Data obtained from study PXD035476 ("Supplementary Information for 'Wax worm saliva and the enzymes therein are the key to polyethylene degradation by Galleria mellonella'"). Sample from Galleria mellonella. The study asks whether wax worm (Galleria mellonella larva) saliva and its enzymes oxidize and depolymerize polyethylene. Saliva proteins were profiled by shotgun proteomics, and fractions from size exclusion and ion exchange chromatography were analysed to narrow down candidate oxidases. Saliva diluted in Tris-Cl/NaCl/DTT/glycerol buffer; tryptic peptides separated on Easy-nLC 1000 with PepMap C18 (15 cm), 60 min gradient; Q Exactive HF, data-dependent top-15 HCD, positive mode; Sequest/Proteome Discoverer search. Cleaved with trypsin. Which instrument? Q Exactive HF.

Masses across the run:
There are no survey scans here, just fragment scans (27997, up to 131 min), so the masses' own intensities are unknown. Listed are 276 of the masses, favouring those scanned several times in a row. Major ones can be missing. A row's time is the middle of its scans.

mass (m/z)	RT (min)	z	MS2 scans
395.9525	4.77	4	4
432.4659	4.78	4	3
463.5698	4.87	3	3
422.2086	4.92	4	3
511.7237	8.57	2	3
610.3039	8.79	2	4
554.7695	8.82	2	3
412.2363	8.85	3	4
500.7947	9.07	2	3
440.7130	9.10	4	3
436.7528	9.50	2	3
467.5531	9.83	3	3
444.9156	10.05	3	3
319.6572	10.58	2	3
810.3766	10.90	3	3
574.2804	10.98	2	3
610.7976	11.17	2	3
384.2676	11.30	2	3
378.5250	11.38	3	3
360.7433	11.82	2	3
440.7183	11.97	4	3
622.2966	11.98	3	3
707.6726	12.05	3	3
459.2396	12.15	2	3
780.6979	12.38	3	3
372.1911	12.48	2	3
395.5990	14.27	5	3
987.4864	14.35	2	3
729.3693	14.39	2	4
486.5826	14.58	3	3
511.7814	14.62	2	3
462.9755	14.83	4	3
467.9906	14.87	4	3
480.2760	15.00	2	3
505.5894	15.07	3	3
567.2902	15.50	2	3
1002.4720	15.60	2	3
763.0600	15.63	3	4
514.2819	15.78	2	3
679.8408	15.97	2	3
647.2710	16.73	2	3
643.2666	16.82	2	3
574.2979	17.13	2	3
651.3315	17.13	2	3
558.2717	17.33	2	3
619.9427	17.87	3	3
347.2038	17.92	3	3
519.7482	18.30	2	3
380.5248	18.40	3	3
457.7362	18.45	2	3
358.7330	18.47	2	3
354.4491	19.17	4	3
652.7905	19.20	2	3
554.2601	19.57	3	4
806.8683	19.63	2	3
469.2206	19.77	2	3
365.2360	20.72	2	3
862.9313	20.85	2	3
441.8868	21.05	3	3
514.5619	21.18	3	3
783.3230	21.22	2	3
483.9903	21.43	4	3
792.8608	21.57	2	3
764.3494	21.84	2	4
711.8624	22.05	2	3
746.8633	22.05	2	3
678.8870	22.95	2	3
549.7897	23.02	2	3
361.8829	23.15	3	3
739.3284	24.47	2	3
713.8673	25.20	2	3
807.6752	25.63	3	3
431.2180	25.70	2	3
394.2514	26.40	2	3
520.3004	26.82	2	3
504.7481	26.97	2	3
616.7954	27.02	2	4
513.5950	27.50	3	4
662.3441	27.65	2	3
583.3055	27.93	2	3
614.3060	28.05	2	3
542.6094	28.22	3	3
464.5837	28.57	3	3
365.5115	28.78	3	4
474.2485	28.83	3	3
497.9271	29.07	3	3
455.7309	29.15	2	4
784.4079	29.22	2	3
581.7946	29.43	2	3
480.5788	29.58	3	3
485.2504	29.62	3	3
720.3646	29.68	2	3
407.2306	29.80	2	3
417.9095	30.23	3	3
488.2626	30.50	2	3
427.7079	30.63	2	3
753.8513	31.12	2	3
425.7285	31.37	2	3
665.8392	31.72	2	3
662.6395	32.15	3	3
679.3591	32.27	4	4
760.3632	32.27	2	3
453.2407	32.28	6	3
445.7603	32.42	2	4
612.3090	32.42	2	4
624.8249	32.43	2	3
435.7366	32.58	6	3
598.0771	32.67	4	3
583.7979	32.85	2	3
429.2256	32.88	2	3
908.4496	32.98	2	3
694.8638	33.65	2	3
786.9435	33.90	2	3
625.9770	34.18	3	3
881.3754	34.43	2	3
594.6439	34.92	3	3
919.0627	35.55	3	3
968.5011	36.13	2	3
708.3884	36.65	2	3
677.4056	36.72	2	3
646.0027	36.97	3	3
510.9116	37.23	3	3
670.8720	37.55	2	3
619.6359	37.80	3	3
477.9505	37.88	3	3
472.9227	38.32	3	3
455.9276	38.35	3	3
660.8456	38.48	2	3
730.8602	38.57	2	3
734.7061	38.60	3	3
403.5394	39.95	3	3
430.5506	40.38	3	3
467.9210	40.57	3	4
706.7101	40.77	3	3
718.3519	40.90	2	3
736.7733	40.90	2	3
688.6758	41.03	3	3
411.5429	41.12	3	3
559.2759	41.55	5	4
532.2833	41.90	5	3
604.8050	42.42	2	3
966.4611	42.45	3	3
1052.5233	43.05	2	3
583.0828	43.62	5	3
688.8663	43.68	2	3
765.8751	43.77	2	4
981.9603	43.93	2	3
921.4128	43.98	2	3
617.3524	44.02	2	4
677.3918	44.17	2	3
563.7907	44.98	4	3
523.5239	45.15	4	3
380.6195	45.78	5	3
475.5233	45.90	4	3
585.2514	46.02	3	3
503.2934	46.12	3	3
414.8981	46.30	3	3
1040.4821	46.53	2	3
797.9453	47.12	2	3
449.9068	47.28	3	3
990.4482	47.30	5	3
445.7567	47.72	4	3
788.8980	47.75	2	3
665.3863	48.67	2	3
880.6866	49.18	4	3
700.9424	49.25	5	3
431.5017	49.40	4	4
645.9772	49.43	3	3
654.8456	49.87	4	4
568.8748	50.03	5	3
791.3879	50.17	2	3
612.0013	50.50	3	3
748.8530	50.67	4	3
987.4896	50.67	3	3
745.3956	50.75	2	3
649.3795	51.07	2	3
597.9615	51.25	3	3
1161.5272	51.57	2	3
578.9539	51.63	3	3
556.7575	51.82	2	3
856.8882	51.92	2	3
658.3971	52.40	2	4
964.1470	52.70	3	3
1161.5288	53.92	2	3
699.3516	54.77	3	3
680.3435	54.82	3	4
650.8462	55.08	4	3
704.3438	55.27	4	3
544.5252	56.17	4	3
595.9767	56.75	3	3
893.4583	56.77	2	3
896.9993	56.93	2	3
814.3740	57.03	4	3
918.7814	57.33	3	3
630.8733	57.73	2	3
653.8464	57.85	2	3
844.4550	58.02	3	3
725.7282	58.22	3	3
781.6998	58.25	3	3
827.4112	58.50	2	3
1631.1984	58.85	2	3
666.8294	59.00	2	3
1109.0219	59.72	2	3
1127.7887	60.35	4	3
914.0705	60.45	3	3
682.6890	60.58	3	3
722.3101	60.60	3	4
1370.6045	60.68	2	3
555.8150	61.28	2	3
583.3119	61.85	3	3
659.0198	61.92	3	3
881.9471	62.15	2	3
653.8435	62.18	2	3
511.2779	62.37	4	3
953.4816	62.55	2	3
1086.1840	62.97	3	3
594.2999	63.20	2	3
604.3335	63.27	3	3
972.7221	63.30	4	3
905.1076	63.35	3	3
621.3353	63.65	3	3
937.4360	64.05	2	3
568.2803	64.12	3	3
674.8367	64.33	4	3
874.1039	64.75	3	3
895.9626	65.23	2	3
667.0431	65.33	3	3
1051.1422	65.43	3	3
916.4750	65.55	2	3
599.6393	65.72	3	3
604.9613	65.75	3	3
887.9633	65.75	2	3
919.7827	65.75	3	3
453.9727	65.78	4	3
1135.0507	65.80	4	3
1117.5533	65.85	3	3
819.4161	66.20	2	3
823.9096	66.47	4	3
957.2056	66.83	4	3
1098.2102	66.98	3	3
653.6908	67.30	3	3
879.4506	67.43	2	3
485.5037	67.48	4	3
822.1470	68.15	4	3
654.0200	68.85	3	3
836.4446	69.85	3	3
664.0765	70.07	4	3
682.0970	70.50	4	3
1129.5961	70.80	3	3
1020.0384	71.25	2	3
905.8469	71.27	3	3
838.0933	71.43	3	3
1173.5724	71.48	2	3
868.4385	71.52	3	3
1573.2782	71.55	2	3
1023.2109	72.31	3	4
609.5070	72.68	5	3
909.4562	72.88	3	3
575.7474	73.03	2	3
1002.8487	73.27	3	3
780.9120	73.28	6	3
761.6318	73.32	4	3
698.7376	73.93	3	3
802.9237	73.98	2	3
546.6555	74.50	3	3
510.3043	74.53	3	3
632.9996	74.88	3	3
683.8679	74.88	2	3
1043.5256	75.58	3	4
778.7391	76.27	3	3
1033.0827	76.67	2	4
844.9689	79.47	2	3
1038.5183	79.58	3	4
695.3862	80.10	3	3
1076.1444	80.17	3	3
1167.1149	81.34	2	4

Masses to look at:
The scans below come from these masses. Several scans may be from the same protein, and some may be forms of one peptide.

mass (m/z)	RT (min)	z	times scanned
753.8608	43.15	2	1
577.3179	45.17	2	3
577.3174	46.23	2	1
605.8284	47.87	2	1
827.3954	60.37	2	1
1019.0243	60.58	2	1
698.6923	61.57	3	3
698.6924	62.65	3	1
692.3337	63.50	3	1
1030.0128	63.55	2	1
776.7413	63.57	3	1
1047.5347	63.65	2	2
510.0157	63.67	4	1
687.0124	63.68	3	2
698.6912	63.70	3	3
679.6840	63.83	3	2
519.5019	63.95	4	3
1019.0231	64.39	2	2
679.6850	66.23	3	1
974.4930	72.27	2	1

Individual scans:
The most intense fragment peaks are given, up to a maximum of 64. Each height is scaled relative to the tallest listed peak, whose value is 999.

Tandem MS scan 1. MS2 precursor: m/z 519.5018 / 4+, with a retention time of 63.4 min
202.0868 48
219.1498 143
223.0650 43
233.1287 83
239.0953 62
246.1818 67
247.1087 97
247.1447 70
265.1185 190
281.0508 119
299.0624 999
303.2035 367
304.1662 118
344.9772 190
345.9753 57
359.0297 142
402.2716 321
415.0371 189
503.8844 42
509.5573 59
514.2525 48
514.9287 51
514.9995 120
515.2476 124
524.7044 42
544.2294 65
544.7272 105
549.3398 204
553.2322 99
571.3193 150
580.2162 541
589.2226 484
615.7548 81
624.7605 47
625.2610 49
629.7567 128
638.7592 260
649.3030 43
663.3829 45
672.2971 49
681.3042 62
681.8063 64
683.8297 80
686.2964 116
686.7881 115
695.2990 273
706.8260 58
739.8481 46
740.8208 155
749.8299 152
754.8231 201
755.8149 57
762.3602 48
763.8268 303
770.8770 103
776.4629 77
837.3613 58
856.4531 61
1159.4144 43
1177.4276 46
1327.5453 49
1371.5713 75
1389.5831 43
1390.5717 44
Fragment matches: no ion series assigned
Top hit: no peptide assigned

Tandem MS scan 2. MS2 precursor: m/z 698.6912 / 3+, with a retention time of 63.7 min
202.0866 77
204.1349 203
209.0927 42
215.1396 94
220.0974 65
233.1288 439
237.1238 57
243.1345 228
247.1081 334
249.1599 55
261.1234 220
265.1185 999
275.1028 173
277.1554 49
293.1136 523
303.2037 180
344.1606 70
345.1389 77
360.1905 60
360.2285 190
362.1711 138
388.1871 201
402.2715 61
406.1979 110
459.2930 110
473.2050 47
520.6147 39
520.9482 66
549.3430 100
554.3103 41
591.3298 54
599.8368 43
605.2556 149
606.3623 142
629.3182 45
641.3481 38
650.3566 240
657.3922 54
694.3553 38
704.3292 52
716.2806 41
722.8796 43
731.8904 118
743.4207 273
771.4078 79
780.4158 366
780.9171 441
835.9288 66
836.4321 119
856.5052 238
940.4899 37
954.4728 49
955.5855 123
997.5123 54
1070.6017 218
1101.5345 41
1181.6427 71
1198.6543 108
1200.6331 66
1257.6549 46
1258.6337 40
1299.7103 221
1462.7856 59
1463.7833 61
Fragment matches: no ion series assigned
Top hit: not identified

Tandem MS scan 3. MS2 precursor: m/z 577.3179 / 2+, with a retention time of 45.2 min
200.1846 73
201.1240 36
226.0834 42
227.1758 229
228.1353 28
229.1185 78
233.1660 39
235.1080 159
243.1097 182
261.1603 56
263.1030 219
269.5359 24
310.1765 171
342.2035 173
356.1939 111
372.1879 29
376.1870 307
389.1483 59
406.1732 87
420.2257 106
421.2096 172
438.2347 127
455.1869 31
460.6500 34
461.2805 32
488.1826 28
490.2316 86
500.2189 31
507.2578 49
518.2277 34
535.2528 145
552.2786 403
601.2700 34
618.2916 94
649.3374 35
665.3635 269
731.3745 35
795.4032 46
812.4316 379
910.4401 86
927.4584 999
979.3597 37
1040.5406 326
Fragment matches: 201.12 is internal-LD-CO; 227.18 is b2; 228.14 is internal-IN; 229.12 is internal-LD; 233.17 is internal-FI-CO; 235.11 is internal-DF-CO; 243.11 is internal-NQ; 261.16 is internal-FI; 263.10 is internal-DF; 310.18 is y2; 342.20 is b3; 356.19 is internal-INQ; 376.19 is internal-LDF; 406.17 is internal-NQY; 420.23 is y3-H2O; 421.21 is y3-NH3; 438.23 is y3; 490.23 is internal-DFIN; 535.25 is y4-NH3; 552.28 is y4; 665.36 is y5; 795.40 is y6-NH3; 812.43 is y6; 910.44 is y7-NH3; 927.46 is y7; 1040.54 is y8
Top hit: ILDFINQYK
Reliability: firm, 99%
Source protein: Arylphorin-like (LOC113516215, A0ABM3N0F0)

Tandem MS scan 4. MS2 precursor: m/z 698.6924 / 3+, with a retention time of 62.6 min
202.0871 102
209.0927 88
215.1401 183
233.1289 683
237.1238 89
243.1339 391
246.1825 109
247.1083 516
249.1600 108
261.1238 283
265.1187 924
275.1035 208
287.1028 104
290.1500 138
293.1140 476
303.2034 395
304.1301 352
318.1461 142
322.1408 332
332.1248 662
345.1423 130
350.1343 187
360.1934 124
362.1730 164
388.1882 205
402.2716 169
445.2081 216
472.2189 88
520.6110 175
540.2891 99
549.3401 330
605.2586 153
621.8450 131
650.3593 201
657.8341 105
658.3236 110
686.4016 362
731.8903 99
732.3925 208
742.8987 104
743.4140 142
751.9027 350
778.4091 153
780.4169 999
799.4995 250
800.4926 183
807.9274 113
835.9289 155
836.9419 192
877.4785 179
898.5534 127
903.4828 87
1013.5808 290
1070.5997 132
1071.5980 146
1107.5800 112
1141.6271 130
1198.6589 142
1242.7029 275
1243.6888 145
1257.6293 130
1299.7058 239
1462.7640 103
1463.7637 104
Fragment matches: 246.18 is y2; 265.12 is a2; 275.10 is b2-H2O; 293.11 is b2; 303.20 is y3; 362.17 is internal-PYT; 388.19 is b3-H2O; 402.27 is y4; 549.34 is y5; 650.36 is y11++; 686.40 is y6; 731.89 is y12++; 780.42 is y13++; 835.93 is y14-H2O++; 898.55 is y8; 1070.60 is y9; 1071.60 is y9 M+1; 1198.66 is y10; 1299.71 is y11; 1462.76 is y12; 1463.76 is y12 M+1
Top hit: EYLEPYTQD[+57.0215]VLHFVGVK
Reliability: fair, 70%
Source protein: Arylphorin-like (LOC113516215, A0ABM3N0F0), if the peptide is right

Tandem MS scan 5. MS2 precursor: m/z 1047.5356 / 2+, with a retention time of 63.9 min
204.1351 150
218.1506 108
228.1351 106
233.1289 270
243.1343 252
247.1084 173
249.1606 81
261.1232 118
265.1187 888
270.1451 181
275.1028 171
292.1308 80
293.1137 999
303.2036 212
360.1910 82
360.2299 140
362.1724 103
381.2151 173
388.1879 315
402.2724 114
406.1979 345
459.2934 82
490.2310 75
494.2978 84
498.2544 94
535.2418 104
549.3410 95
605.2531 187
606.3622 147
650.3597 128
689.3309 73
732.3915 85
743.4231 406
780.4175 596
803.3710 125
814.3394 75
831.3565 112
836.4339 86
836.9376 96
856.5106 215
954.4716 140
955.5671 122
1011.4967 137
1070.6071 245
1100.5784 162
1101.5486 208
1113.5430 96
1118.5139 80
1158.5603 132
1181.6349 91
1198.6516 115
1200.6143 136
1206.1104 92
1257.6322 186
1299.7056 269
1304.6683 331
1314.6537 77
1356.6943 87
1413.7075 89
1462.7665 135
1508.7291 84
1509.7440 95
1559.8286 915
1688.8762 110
Fragment matches: no ion series assigned
Top hit: none found

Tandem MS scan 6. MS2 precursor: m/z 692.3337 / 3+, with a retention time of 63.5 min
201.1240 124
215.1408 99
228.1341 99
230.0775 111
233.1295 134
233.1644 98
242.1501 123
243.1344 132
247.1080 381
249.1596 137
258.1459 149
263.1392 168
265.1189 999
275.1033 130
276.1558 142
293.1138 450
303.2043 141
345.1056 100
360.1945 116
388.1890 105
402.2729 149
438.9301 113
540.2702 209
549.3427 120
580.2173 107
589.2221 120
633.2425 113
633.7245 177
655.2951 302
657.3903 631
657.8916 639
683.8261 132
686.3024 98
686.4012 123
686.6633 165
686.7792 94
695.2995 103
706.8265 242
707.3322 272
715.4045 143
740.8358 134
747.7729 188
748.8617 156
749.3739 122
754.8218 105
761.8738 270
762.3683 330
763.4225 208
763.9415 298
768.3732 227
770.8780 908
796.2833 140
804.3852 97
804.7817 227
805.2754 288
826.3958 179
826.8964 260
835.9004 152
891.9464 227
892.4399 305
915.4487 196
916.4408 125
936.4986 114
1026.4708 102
Fragment matches: 265.12 is a2; 275.10 is b2-H2O; 293.11 is b2; 303.20 is y3; 388.19 is b3-H2O; 402.27 is y4; 549.34 is y5; 686.40 is y6; 686.66 is p-NH3+++; 754.82 is b12-H2O++; 761.87 is y13-H2O++; 762.37 is y13-NH3++; 770.88 is y13++; 826.40 is y14-H2O++; 826.90 is y14-NH3++; 891.95 is y15++
Top hit: EYLEPYTQDVLHFVGVK plus a calcium ion in place of two protons (+37.947 Da), site not determined
Reliability: tentative, 40%
Source protein: Arylphorin-like (LOC113516215, A0ABM3N0F0), if the peptide is right

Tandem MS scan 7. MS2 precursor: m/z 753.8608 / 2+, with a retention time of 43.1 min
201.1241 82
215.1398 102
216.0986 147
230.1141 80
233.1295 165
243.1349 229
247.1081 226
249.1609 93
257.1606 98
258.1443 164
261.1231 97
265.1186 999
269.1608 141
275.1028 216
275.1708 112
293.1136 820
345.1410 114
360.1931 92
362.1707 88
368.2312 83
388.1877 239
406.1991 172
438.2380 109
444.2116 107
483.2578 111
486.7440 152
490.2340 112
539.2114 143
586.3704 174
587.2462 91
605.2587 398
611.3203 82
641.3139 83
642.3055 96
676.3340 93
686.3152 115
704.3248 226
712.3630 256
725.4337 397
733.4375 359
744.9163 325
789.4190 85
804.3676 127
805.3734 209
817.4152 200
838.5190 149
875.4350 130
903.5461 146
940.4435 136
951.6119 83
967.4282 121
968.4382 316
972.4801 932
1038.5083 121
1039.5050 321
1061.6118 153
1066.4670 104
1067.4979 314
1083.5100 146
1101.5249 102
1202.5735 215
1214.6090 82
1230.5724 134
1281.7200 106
Fragment matches: 265.12 is a2; 269.16 is y2; 275.10 is b2-H2O; 293.11 is b2; 345.14 is internal-TQD; 362.17 is internal-PYT; 368.23 is y3; 388.19 is b3-H2O; 406.20 is b3; 444.21 is internal-TQDV; 483.26 is y4; 486.74 is y8++; 490.23 is internal-PYTQ; 605.26 is internal-PYTQD; 611.32 is y5; 704.32 is internal-PYTQDV; 712.36 is y6; 875.44 is y7; 972.48 is y8; 1083.51 is y9-H2O; 1101.52 is y9; 1214.61 is y10
Top hit: EYLEPYTQDVLH
Reliability: firm, 99%
Source protein: Arylphorin-like (LOC113516215, A0ABM3N0F0)

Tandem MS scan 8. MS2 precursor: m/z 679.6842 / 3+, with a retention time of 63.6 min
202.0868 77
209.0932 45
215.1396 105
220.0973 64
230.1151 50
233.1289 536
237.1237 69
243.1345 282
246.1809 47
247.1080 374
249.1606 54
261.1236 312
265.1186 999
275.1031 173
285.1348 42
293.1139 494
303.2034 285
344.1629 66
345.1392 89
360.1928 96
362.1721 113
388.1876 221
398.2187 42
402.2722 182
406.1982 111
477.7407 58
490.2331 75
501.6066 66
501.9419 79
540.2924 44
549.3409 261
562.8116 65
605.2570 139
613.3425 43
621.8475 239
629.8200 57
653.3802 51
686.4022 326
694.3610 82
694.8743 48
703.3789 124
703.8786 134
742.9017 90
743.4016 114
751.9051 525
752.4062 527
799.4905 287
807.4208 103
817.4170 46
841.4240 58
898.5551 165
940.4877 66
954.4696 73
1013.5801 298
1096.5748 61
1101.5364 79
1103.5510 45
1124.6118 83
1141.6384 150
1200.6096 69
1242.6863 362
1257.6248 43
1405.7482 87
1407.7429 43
Against scan 7, this peptide measures about 530.32 Da heavier. Recurring here: scan 7's b2 and b3. Moved by the same mass: scan 7's y2 to 799.49 (y7 here), y3 to 898.56 (y8 here), y4 to 1013.58 (y9 here), y5 to 1141.64 (y10 here), y6 to 1242.69 (y11 here).
Fragment matches: 215.14 is internal-LE-CO; 230.12 is internal-TQ; 233.13 is internal-PY-CO; 243.13 is internal-LE; 246.18 is y2; 261.12 is internal-PY; 265.12 is a2; 275.10 is b2-H2O; 285.13 is internal-HF; 293.11 is b2; 303.20 is y3; 344.16 is internal-PYT-H2O; 345.14 is internal-TQD; 362.17 is internal-PYT; 388.19 is b3-H2O; 398.22 is internal-LHF; 402.27 is y4; 406.20 is b3; 490.23 is internal-PYTQ; 549.34 is y5; 562.81 is y10-NH3++; 605.26 is internal-PYTQD; 621.85 is y11++; 686.40 is y6; 703.38 is y12++; 703.88 is y12++ M+1; 742.90 is y13-H2O++; 743.40 is y13-H2O++ M+1; 751.91 is y13++; 752.41 is y13++ M+1; 799.49 is y7; 807.42 is y14-H2O++; 898.56 is y8; 1013.58 is y9; 1124.61 is y10-NH3; 1141.64 is y10; 1242.69 is y11; 1405.75 is y12
Top hit: EYLEPYTQDVLHFVGVK
Reliability: firm, 99%
Source protein: Arylphorin-like (LOC113516215, A0ABM3N0F0)

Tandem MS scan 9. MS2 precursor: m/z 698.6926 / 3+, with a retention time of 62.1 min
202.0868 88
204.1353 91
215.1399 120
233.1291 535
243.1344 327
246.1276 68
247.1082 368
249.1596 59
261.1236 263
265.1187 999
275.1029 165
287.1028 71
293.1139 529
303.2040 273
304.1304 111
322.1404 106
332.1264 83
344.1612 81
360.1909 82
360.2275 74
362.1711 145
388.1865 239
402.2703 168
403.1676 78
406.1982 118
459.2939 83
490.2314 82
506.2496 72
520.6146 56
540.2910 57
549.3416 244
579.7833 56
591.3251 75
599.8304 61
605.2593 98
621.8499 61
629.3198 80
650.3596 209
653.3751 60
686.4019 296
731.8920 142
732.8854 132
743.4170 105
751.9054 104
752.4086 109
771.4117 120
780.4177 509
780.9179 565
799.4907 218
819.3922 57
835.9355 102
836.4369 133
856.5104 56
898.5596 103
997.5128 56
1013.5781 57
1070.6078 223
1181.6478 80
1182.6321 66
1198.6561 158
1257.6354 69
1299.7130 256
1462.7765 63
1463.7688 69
Against scan 8, this peptide measures about 57.03 Da heavier. The peaks in common include scan 8's b2, b3, y3, y4, y5, y6, y7 and y8. Shifted by that mass, divided by the ion's charge: scan 8's y9 to 1070.61, y10 to 1198.66, y11 to 1299.71, y11++ to 650.36, y12 to 1462.78.
Fragment matches: 215.14 is internal-LE-CO; 233.13 is internal-PY-CO; 243.13 is internal-LE; 261.12 is internal-PY; 265.12 is a2; 275.10 is b2-H2O; 293.11 is b2; 303.20 is y3; 344.16 is internal-PYT-H2O; 362.17 is internal-PYT; 388.19 is b3-H2O; 402.27 is y4; 406.20 is b3; 490.23 is internal-PYTQ; 549.34 is y5; 591.33 is y10-NH3++; 599.83 is y10++; 650.36 is y11++; 686.40 is y6; 731.89 is y12++; 771.41 is y13-H2O++; 780.42 is y13++; 780.92 is y13++ M+1; 799.49 is y7; 835.94 is y14-H2O++; 836.44 is y14-H2O++ M+1; 898.56 is y8; 1070.61 is y9; 1181.65 is y10-NH3; 1198.66 is y10; 1299.71 is y11; 1462.78 is y12; 1463.77 is y12 M+1
Top hit: EYLEPYTQD[+57.0215]VLHFVGVK
Reliability: fair, 75%
Source protein: Arylphorin-like (LOC113516215, A0ABM3N0F0), if the peptide is right

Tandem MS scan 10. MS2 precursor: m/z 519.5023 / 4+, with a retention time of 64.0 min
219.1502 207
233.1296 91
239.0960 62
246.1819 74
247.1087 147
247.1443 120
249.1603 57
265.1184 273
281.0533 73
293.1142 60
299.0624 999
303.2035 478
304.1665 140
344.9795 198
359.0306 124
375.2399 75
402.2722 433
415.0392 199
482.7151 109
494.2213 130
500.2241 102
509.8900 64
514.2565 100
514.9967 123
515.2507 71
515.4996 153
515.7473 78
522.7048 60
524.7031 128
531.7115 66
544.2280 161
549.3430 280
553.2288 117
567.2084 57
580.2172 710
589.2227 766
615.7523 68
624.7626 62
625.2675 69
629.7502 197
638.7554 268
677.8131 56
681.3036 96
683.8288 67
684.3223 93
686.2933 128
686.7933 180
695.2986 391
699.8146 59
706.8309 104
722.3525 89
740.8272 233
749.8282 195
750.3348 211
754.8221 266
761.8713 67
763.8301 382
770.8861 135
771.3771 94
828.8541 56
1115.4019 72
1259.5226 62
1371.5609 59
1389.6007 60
Against scan 8, the neutral mass is about 37.95 Da heavier. Recurring here: that scan's b2, y2, y3, y4 and y5. Moved by the same mass, divided by the ion's charge: that scan's y12++ to 722.35, y13++ to 770.89.
Fragment matches: 246.18 is y2; 265.12 is a2; 293.11 is b2; 303.20 is y3; 304.17 is internal-FVG; 402.27 is y4; 514.26 is y13+++; 515.00 is p-H2O++++; 515.25 is p-NH3++++; 515.50 is p-NH3++++ M+1; 515.75 is p-NH3++++ M+2; 549.34 is y5; 722.35 is y12++; 754.82 is b12-H2O++; 761.87 is y13-H2O++; 763.83 is b12++; 770.89 is y13++; 828.85 is b13-NH3++; 1389.60 is b11
Top hit: EYLEPYTQDVLHFVGVK, carrying a calcium ion in place of two protons (+37.947 Da) at an undetermined site
Reliability: good, 90%
Source protein: Arylphorin-like (LOC113516215, A0ABM3N0F0)

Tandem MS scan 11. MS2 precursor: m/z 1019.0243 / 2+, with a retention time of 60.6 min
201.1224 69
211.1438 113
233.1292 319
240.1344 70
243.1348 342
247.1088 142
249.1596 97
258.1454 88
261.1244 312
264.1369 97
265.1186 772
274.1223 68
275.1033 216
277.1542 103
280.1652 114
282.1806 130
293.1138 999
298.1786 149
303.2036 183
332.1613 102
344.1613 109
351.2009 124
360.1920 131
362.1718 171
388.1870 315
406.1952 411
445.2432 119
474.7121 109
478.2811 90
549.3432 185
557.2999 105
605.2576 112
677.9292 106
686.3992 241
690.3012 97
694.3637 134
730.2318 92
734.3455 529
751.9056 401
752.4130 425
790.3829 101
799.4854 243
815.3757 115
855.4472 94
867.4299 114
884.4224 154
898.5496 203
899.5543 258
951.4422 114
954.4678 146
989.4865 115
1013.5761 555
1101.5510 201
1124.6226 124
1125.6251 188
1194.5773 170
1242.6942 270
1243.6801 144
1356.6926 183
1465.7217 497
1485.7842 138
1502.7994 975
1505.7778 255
The same neutral mass as scan 8, in a different charge state, but 3 min earlier. Shared peaks include that scan's y3, y5, y6, y7, y8, y9, y11 and y13++.
Fragment matches: 233.13 is internal-PY-CO; 243.13 is internal-LE; 249.16 is internal-YL-CO; 261.12 is internal-PY; 265.12 is a2; 275.10 is b2-H2O; 277.15 is internal-YL; 293.11 is b2; 303.20 is y3; 344.16 is internal-PYT-H2O; 362.17 is internal-PYT; 388.19 is b3-H2O; 406.20 is b3; 549.34 is y5; 605.26 is internal-PYTQD; 686.40 is y6; 694.36 is y12-H2O++; 751.91 is y13++; 752.41 is y13++ M+1; 799.49 is y7; 898.55 is y8; 1013.58 is y9; 1124.62 is y10-NH3; 1242.69 is y11; 1485.78 is y13-NH3; 1502.80 is y13
Top hit: EYLEPYTQDVLHFVGVK
Reliability: firm, 99%
Source protein: Arylphorin-like (LOC113516215, A0ABM3N0F0)

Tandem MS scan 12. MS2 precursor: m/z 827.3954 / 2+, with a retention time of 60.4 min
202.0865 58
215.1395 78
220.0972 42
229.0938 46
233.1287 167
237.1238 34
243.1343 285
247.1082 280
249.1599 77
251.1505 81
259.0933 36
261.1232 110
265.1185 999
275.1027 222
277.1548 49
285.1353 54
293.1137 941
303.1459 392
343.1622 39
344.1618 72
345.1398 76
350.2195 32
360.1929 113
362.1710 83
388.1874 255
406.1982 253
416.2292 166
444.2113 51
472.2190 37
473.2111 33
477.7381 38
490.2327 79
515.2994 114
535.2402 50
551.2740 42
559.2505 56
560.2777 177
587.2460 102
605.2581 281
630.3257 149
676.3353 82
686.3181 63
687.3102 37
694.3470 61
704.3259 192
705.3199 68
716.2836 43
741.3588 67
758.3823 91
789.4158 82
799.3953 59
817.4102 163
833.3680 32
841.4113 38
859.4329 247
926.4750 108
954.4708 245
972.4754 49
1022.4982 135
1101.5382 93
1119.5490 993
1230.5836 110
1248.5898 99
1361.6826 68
Against scan 7, this peptide measures about 147.07 Da heavier. The peaks in common include scan 7's b2 and b3. Shifted by that mass: that scan's y2 to 416.23 (y3 here), y3 to 515.30 (y4 here), y4 to 630.33 (y5 here), y5 to 758.38 (y6 here), y6 to 859.43 (y7 here).
Fragment matches: 215.14 is internal-LE-CO; 233.13 is internal-PY-CO; 243.13 is internal-LE; 249.16 is internal-YL-CO; 251.15 is internal-LH; 261.12 is internal-PY; 265.12 is a2; 275.10 is b2-H2O; 277.15 is internal-YL; 285.14 is y2-H2O; 293.11 is b2; 303.15 is y2; 343.16 is internal-QDV; 344.16 is internal-PYT-H2O; 345.14 is internal-TQD; 350.22 is internal-VLH; 362.17 is internal-PYT; 388.19 is b3-H2O; 406.20 is b3; 416.23 is y3; 444.21 is internal-TQDV; 490.23 is internal-PYTQ; 515.30 is y4; 535.24 is b4; 551.27 is y9-H2O++; 560.28 is y9++; 605.26 is internal-PYTQD; 630.33 is y5; 704.33 is internal-PYTQDV; 741.36 is y6-NH3; 758.38 is y6; 859.43 is y7; 1022.50 is y8; 1101.54 is y9-H2O; 1119.55 is y9; 1230.58 is y10-H2O; 1248.59 is y10; 1361.68 is y11
Top hit: EYLEPYTQDVLHF
Reliability: firm, 99%
Source protein: Arylphorin-like (LOC113516215, A0ABM3N0F0)

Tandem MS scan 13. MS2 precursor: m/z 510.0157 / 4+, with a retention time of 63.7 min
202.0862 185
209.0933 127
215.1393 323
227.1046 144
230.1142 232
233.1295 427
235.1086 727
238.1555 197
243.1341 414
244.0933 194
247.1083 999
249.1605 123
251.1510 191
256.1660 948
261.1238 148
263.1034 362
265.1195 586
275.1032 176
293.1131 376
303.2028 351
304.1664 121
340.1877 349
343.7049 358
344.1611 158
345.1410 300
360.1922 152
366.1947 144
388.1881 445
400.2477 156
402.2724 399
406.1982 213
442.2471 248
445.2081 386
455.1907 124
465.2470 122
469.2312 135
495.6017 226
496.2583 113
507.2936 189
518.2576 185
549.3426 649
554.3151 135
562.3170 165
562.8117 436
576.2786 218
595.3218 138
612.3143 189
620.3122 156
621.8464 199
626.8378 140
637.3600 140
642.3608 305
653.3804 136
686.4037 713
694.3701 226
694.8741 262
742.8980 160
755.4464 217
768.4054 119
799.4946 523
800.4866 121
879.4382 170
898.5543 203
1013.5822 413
Same neutral mass as scan 11, in a different charge state, but 3 min later. The peaks in common include that scan's b2, b3, y3, y5, y6, y7, y8 and y9.
Fragment matches: 209.09 is internal-EP-H2O; 215.14 is internal-LE-CO; 227.10 is internal-EP; 230.11 is internal-TQ; 233.13 is internal-PY-CO; 243.13 is internal-LE; 244.09 is internal-QD; 251.15 is internal-LH; 256.17 is internal-VGV; 261.12 is internal-PY; 265.12 is a2; 275.10 is b2-H2O; 293.11 is b2; 303.20 is y3; 304.17 is internal-FVG; 340.19 is internal-LEP; 343.70 is y6++; 345.14 is internal-TQD; 388.19 is b3-H2O; 400.25 is y7++; 402.27 is y4; 406.20 is b3; 465.25 is internal-DVLH; 507.29 is y9++; 549.34 is y5; 562.32 is y10-H2O++; 562.81 is y10-NH3++; 621.85 is y11++; 686.40 is y6; 694.37 is y12-H2O++; 694.87 is y12-NH3++; 742.90 is y13-H2O++; 799.49 is y7; 898.55 is y8; 1013.58 is y9
Top hit: EYLEPYTQDVLHFVGVK
Reliability: firm, 99%
Source protein: Arylphorin-like (LOC113516215, A0ABM3N0F0)

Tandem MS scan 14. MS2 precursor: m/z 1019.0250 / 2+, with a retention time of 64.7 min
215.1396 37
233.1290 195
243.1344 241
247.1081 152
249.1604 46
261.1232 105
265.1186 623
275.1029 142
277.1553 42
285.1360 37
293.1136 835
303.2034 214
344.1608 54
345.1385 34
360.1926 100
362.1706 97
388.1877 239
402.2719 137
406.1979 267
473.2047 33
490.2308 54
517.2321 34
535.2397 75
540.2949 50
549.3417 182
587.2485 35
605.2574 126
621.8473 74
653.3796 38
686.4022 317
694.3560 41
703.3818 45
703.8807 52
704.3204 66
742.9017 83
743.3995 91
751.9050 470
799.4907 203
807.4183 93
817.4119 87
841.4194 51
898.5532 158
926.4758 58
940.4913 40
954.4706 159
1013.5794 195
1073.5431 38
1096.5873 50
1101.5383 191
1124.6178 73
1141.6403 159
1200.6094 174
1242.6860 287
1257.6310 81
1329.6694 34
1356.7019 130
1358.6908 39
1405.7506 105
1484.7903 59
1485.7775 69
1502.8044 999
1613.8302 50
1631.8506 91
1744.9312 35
The same precursor as scan 11, but 4 min later. Shared peaks include that scan's y5, y6, y7, y8, y9, y11, y13 and y13++.
Fragment matches: 215.14 is internal-LE-CO; 233.13 is internal-PY-CO; 243.13 is internal-LE; 249.16 is internal-YL-CO; 261.12 is internal-PY; 265.12 is a2; 275.10 is b2-H2O; 277.16 is internal-YL; 285.14 is internal-HF; 293.11 is b2; 303.20 is y3; 344.16 is internal-PYT-H2O; 345.14 is internal-TQD; 362.17 is internal-PYT; 388.19 is b3-H2O; 402.27 is y4; 406.20 is b3; 490.23 is internal-PYTQ; 517.23 is b4-H2O; 535.24 is b4; 549.34 is y5; 605.26 is internal-PYTQD; 621.85 is y11++; 686.40 is y6; 703.38 is y12++; 703.88 is y12++ M+1; 742.90 is y13-H2O++; 743.40 is y13-NH3++; 751.91 is y13++; 799.49 is y7; 807.42 is y14-H2O++; 898.55 is y8; 1013.58 is y9; 1124.62 is y10-NH3; 1141.64 is y10; 1242.69 is y11; 1405.75 is y12; 1484.79 is y13-H2O; 1485.78 is y13-NH3; 1502.80 is y13; 1613.83 is y14-H2O; 1631.85 is y14; 1744.93 is y15
Top hit: EYLEPYTQDVLHFVGVK
Reliability: firm, 99%
Source protein: Arylphorin-like (LOC113516215, A0ABM3N0F0)

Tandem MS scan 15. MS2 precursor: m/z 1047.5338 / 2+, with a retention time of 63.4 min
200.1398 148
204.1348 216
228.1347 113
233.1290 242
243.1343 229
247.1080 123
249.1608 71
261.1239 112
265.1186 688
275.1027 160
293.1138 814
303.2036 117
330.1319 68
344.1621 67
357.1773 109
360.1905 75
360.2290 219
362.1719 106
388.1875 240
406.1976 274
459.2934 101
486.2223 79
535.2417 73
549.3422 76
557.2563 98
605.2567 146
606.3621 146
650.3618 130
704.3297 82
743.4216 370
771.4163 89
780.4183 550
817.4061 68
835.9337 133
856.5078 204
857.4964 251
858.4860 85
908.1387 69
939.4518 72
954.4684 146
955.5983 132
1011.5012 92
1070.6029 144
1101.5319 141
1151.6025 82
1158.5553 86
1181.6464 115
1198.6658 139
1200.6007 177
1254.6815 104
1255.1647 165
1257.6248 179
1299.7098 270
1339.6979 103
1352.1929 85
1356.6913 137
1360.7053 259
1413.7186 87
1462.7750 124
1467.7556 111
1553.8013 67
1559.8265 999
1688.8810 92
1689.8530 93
Fragment matches: no ion series assigned
Top hit: unknown

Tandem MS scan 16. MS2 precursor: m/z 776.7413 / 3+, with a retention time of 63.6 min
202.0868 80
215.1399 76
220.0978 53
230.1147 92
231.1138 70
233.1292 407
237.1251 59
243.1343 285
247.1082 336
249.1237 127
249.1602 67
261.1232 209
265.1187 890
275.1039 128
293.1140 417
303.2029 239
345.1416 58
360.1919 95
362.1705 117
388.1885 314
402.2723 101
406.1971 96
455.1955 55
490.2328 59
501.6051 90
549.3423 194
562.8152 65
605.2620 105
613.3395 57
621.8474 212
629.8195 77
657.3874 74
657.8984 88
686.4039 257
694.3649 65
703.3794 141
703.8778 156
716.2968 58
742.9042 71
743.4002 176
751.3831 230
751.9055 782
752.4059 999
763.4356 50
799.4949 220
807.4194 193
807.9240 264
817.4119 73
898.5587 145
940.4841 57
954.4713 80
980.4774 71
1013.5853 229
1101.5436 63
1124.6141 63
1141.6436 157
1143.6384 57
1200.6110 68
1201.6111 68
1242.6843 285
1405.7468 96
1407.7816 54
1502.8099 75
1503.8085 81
Compared with scan 14, the neutral mass is about 291.17 Da heavier. Recurring here: that scan's y9, y10, y11, y11++, y12, y12++, y13 and y13++.
Fragment matches: 303.20 is y3; 345.14 is internal-TQD; 362.17 is internal-PYT; 388.19 is internal-EYL-H2O; 402.27 is y4; 406.20 is internal-EYL; 490.23 is internal-PYTQ; 549.34 is y5; 562.82 is y10-NH3++; 605.26 is internal-PYTQD; 613.34 is y11-NH3++; 621.85 is y11++; 686.40 is y6; 694.36 is y12-H2O++; 703.38 is y12++; 703.88 is y12++ M+1; 742.90 is y13-H2O++; 743.40 is y13-NH3++; 751.91 is y13++; 752.41 is y13++ M+1; 799.49 is y7; 807.42 is y14-H2O++; 807.92 is y14-NH3++; 898.56 is y8; 1013.59 is y9; 1124.61 is y10-NH3; 1141.64 is y10; 1242.68 is y11; 1405.75 is y12; 1502.81 is y13; 1503.81 is y13 M+1
Top hit: YKEYLEPYTQDVLHFVGVK
Reliability: firm, 98%
Source protein: Arylphorin-like (LOC113516215, A0ABM3N0F0)

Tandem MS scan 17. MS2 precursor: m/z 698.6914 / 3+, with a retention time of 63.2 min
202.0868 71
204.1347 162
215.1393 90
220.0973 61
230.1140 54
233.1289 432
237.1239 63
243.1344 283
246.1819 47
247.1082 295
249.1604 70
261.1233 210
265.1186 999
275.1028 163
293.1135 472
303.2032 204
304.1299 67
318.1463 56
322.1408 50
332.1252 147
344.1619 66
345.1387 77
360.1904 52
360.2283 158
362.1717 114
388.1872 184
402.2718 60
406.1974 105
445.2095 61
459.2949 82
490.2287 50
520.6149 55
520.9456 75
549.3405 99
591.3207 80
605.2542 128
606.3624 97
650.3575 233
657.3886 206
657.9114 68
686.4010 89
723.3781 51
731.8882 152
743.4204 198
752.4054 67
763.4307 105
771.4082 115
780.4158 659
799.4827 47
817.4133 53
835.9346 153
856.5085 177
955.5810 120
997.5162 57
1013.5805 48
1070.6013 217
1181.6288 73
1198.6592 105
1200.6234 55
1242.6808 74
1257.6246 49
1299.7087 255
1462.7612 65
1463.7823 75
Relative to scan 14, this peptide measures about 57.02 Da heavier. Shared peaks include that scan's b2, b3, y3, y4 and y5. Shifted by that mass: scan 14's y6 to 743.42, y7 to 856.51, y8 to 955.58, y9 to 1070.60, y10 to 1198.66.
Fragment matches: 215.14 is internal-LE-CO; 230.11 is internal-TQ; 233.13 is internal-PY-CO; 243.13 is internal-LE; 246.18 is y2; 261.12 is internal-PY; 265.12 is a2; 275.10 is b2-H2O; 293.11 is b2; 303.20 is y3; 344.16 is internal-PYT-H2O; 345.14 is internal-TQD; 362.17 is internal-PYT; 388.19 is b3-H2O; 402.27 is y4; 406.20 is b3; 490.23 is internal-PYTQ; 549.34 is y5; 591.32 is y10-NH3++; 605.25 is internal-PYTQD; 650.36 is y11++; 723.38 is y12-NH3++; 731.89 is y12++; 743.42 is y6; 771.41 is y13-H2O++; 780.42 is y13++; 835.93 is y14-H2O++; 856.51 is y7; 955.58 is y8; 1070.60 is y9; 1181.63 is y10-NH3; 1198.66 is y10; 1299.71 is y11; 1462.76 is y12
Top hit: EYLEPYTQDVLH[+57.0215]FVGVK
Reliability: tentative, 50%
Close rivals: EYLEPYTQDVLHFVGVK[+57.0215] - speculative, 20%
Localization is not certain.
Source protein: Arylphorin-like (LOC113516215, A0ABM3N0F0), if the peptide is right

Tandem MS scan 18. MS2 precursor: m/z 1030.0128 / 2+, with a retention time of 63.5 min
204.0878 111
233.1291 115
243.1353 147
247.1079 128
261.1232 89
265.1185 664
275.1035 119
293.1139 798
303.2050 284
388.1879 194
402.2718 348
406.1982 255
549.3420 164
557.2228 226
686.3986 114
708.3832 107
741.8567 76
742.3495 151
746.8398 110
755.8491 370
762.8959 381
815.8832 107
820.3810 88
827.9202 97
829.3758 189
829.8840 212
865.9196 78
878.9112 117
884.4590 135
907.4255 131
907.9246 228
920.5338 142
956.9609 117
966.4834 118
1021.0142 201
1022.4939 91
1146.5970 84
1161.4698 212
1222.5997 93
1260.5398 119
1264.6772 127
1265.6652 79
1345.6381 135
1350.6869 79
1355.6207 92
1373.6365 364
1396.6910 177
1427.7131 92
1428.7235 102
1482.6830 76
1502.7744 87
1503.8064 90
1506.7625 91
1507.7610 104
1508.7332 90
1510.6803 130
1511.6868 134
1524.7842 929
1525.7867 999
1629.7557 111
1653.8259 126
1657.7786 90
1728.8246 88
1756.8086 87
Compared with scan 14, the neutral mass is about 21.98 Da heavier. The peaks in common include scan 14's b2, b3, y3, y4, y5 and y6. Shifted by that mass, divided by the ion's charge: scan 14's y11 to 1264.68, y12 to 1427.71, y13 to 1524.78, y13++ to 762.90, y14 to 1653.83.
Fragment matches: 233.13 is internal-PY-CO; 243.14 is internal-LE; 261.12 is internal-PY; 265.12 is a2; 275.10 is b2-H2O; 293.11 is b2; 303.21 is y3; 388.19 is b3-H2O; 402.27 is y4; 406.20 is b3; 549.34 is y5; 686.40 is y6; 746.84 is b12-H2O++; 755.85 is b12++; 762.90 is y13++; 820.38 is b13-H2O++; 829.38 is b13++; 829.88 is b13++ M+1; 878.91 is b14++; 907.43 is b15++; 907.92 is b15++ M+1; 956.96 is b16++; 1021.01 is p-H2O++; 1146.60 is y10-NH3; 1161.47 is b9; 1260.54 is b10; 1264.68 is y11; 1345.64 is a11; 1355.62 is b11-H2O; 1373.64 is b11; 1427.71 is y12; 1428.72 is y12 M+1; 1482.68 is a12; 1506.76 is y13-H2O; 1507.76 is y13-NH3; 1510.68 is b12; 1511.69 is b12 M+1; 1524.78 is y13; 1525.79 is y13 M+1; 1629.76 is a13; 1653.83 is y14; 1657.78 is b13; 1728.82 is a14; 1756.81 is b14
Top hit: EYLEPYTQDVLHFVGVK + a sodium ion in place of a proton (+21.982 Da) (site open)
Reliability: good, 90%
Source protein: Arylphorin-like (LOC113516215, A0ABM3N0F0)

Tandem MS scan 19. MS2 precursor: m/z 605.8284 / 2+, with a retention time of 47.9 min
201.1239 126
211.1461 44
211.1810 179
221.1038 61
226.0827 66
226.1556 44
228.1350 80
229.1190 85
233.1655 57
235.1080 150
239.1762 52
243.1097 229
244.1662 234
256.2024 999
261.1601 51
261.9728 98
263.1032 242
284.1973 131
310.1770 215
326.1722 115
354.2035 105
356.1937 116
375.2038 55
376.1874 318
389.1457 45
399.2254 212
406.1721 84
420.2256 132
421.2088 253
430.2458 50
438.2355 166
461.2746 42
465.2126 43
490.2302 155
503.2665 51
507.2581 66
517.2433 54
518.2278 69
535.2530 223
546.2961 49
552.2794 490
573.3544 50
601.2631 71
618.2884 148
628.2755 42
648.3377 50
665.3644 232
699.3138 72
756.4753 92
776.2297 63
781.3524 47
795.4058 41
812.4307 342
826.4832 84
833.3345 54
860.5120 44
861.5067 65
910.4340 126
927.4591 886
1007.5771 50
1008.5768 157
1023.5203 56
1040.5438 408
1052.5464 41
Relative to scan 3, the neutral mass is about 57.02 Da heavier. Recurring here: that scan's y2, y3, y4, y5, y6, y7 and y8. Moved by the same mass: scan 3's b2 to 284.20, b3 to 399.23.
Fragment matches: 201.12 is internal-LD-CO; 228.14 is internal-IN; 229.12 is internal-LD; 233.17 is internal-FI-CO; 235.11 is internal-DF-CO; 243.11 is internal-NQ; 256.20 is a2; 261.16 is internal-FI; 263.10 is internal-DF; 284.20 is b2; 310.18 is y2; 356.19 is internal-INQ; 375.20 is internal-FIN; 376.19 is internal-LDF; 399.23 is b3; 406.17 is internal-NQY; 420.23 is y3-H2O; 421.21 is y3-NH3; 438.24 is y3; 490.23 is internal-DFIN; 503.27 is internal-FINQ; 535.25 is y4-NH3; 546.30 is b4; 552.28 is y4; 648.34 is y5-NH3; 665.36 is y5; 795.41 is y6-NH3; 812.43 is y6; 910.43 is y7-NH3; 927.46 is y7; 1023.52 is y8-NH3; 1040.54 is y8
Top hit: [+57.0215]-ILDFINQYK
Reliability: good, 90%
Source protein: Arylphorin-like (LOC113516215, A0ABM3N0F0)

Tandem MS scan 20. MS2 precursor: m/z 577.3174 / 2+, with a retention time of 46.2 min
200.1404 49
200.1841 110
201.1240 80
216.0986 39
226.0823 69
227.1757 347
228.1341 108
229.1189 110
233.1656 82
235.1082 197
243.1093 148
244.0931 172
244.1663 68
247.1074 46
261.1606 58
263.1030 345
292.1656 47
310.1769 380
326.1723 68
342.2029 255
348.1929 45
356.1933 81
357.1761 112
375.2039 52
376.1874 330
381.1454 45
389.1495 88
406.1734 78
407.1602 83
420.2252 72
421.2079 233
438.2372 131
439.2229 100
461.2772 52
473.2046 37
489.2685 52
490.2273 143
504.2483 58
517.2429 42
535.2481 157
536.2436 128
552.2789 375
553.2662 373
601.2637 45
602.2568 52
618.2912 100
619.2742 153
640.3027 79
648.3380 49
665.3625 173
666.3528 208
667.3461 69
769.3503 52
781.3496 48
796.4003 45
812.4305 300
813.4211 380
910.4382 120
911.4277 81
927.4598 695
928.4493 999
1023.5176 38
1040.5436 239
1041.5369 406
Same precursor as scan 3. Shared peaks include scan 3's b3, y2, y3, y4, y5, y6, y7 and y8.
Fragment matches: 227.18 is b2; 292.17 is y2-H2O; 310.18 is y2; 342.20 is b3; 356.19 is internal-INQ; 375.20 is internal-FIN; 376.19 is internal-LDF; 406.17 is internal-NQY; 420.23 is y3-H2O; 421.21 is y3-NH3; 438.24 is y3; 461.28 is a4; 489.27 is b4; 490.23 is internal-DFIN; 535.25 is y4-NH3; 552.28 is y4; 648.34 is y5-NH3; 665.36 is y5; 812.43 is y6; 910.44 is y7-NH3; 927.46 is y7; 1023.52 is y8-NH3; 1040.54 is y8
Top hit: ILDFINQYK
Reliability: firm, 99%
Source protein: Arylphorin-like (LOC113516215, A0ABM3N0F0)

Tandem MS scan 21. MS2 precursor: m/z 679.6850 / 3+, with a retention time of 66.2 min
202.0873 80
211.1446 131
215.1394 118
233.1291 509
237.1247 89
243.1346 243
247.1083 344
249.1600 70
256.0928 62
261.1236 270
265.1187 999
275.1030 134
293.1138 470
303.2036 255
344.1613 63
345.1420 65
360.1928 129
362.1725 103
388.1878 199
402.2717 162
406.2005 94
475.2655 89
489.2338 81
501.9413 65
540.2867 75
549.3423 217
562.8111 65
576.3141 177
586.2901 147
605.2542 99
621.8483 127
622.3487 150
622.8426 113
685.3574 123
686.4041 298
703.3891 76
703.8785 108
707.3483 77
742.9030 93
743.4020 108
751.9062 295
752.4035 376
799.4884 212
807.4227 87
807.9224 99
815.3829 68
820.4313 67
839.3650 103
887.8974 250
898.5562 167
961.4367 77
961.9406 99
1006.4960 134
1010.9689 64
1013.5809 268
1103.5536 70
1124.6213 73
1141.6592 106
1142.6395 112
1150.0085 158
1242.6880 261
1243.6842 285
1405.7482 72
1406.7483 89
Same neutral mass as scan 13, in a different charge state, but 3 min later. Recurring here: scan 13's y3, y4, y5, y6, y7, y8, y9 and y11++.
Fragment matches: 215.14 is internal-LE-CO; 233.13 is internal-PY-CO; 243.13 is internal-LE; 261.12 is internal-PY; 265.12 is a2; 275.10 is b2-H2O; 293.11 is b2; 303.20 is y3; 344.16 is internal-PYT-H2O; 345.14 is internal-TQD; 362.17 is internal-PYT; 388.19 is b3-H2O; 402.27 is y4; 406.20 is b3; 549.34 is y5; 562.81 is y10-NH3++; 621.85 is y11++; 622.35 is y11++ M+1; 686.40 is y6; 703.39 is y12++; 742.90 is y13-H2O++; 743.40 is y13-NH3++; 751.91 is y13++; 752.40 is y13++ M+1; 799.49 is y7; 807.42 is y14-H2O++; 807.92 is y14-NH3++; 898.56 is y8; 1013.58 is y9; 1124.62 is y10-NH3; 1242.69 is y11; 1243.68 is y11 M+1; 1405.75 is y12; 1406.75 is y12 M+1
Top hit: EYLEPYTQDVLHFVGVK
Reliability: firm, 99%
Source protein: Arylphorin-like (LOC113516215, A0ABM3N0F0)

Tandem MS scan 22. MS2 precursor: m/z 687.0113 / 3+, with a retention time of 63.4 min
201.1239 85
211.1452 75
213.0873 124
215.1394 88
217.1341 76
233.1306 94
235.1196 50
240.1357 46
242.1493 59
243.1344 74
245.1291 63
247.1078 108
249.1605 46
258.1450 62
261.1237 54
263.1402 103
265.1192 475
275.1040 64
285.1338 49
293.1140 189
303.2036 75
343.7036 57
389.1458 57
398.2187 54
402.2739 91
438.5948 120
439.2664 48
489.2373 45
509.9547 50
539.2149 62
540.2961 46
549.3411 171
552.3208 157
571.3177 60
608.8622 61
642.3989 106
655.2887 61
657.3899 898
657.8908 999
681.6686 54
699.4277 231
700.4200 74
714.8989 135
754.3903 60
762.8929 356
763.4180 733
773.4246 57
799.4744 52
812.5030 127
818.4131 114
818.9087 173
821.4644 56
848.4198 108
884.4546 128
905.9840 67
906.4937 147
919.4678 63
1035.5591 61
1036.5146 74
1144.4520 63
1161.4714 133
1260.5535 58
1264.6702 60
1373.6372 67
Same neutral mass as scan 18, at another charge and at about the same time. Recurring here: that scan's b9, b10, b11, y3, y4, y5, y11 and y13++.
Fragment matches: 265.12 is a2; 275.10 is b2-H2O; 293.11 is b2; 303.20 is y3; 343.70 is y6++; 398.22 is internal-LHF; 402.27 is y4; 549.34 is y5; 754.39 is y13-NH3++; 762.89 is y13++; 799.47 is y7; 818.41 is y14-H2O++; 818.91 is y14-NH3++; 1035.56 is y9; 1144.45 is b9-NH3; 1161.47 is b9; 1260.55 is b10; 1264.67 is y11; 1373.64 is b11
Top hit: EYLEPYTQDVLHFVGVK, carrying a sodium ion in place of a proton (+21.982 Da) at an undetermined site
Reliability: good, 90%
Source protein: Arylphorin-like (LOC113516215, A0ABM3N0F0)

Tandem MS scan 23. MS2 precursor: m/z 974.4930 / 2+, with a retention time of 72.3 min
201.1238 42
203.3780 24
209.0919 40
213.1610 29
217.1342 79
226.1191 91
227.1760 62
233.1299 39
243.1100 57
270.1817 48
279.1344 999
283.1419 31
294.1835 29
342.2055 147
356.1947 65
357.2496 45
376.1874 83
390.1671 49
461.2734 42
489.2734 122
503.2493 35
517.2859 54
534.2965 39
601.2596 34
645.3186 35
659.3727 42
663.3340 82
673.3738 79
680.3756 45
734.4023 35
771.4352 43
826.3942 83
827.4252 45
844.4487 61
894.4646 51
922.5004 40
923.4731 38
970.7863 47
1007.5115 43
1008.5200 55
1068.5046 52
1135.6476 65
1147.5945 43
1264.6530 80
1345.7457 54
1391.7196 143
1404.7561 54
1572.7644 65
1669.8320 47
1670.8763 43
Against scan 20, the neutral mass is about 794.35 Da heavier. Shared peaks include scan 20's b2, b3 and b4.
Fragment matches: 227.18 is b2; 243.11 is internal-NQ; 279.13 is y2; 342.21 is b3; 356.19 is internal-INQ; 376.19 is internal-LDF; 390.17 is y3-H2O; 461.27 is a4; 489.27 is b4; 503.25 is y4-H2O; 827.43 is b7-NH3; 844.45 is b7; 1007.51 is b8; 1008.52 is b8 M+1; 1264.65 is b10; 1669.83 is b13
Top hit: ILDFINQYKEYLEPY
Reliability: firm, 99%
Source protein: Arylphorin-like (LOC113516215, A0ABM3N0F0)

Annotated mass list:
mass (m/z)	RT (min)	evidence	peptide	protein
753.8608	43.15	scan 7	EYLEPYTQDVLH	Arylphorin-like (A0ABM3N0F0)
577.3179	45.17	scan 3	ILDFINQYK	Arylphorin-like (A0ABM3N0F0)
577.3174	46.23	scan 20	ILDFINQYK	Arylphorin-like (A0ABM3N0F0)
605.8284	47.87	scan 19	[+57.0215]-ILDFINQYK	Arylphorin-like (A0ABM3N0F0)
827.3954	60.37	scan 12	EYLEPYTQDVLHF	Arylphorin-like (A0ABM3N0F0)
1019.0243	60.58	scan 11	EYLEPYTQDVLHFVGVK	Arylphorin-like (A0ABM3N0F0)
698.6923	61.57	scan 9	EYLEPYTQD[+57.0215]VLHFVGVK (uncertain)	Arylphorin-like (A0ABM3N0F0), if the peptide is right
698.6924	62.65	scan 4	EYLEPYTQD[+57.0215]VLHFVGVK (uncertain)	Arylphorin-like (A0ABM3N0F0), if the peptide is right
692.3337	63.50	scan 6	EYLEPYTQDVLHFVGVK with a calcium ion in place of two protons (+37.947 Da); the site is not settled (only a guess)	Arylphorin-like (A0ABM3N0F0), if the peptide is right
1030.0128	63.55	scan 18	EYLEPYTQDVLHFVGVK + a sodium ion in place of a proton (+21.982 Da) (site open)	Arylphorin-like (A0ABM3N0F0)
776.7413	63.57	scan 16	YKEYLEPYTQDVLHFVGVK	Arylphorin-like (A0ABM3N0F0)
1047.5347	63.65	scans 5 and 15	unknown	-
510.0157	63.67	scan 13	EYLEPYTQDVLHFVGVK	Arylphorin-like (A0ABM3N0F0)
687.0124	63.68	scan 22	EYLEPYTQDVLHFVGVK plus a sodium ion in place of a proton (+21.982 Da), site not determined	Arylphorin-like (A0ABM3N0F0)
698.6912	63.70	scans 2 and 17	EYLEPYTQDVLH[+57.0215]FVGVK (uncertain)	Arylphorin-like (A0ABM3N0F0), if the peptide is right
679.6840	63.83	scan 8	EYLEPYTQDVLHFVGVK	Arylphorin-like (A0ABM3N0F0)
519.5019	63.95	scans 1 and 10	EYLEPYTQDVLHFVGVK with a calcium ion in place of two protons (+37.947 Da); the site is not settled	Arylphorin-like (A0ABM3N0F0)
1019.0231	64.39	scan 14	EYLEPYTQDVLHFVGVK	Arylphorin-like (A0ABM3N0F0)
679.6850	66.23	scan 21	EYLEPYTQDVLHFVGVK	Arylphorin-like (A0ABM3N0F0)
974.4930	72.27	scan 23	ILDFINQYKEYLEPY	Arylphorin-like (A0ABM3N0F0)

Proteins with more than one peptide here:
- Scans 3, 7, 8, 10, 11, 12, 13, 14, 16, 18, 19, 20, 21, 22 and 23: 6 peptides of Arylphorin-like (LOC113516215, A0ABM3N0F0). These scans cover residues 435-460 of its 700 residues. Scans 4, 6, 9 and 17 may belong here too.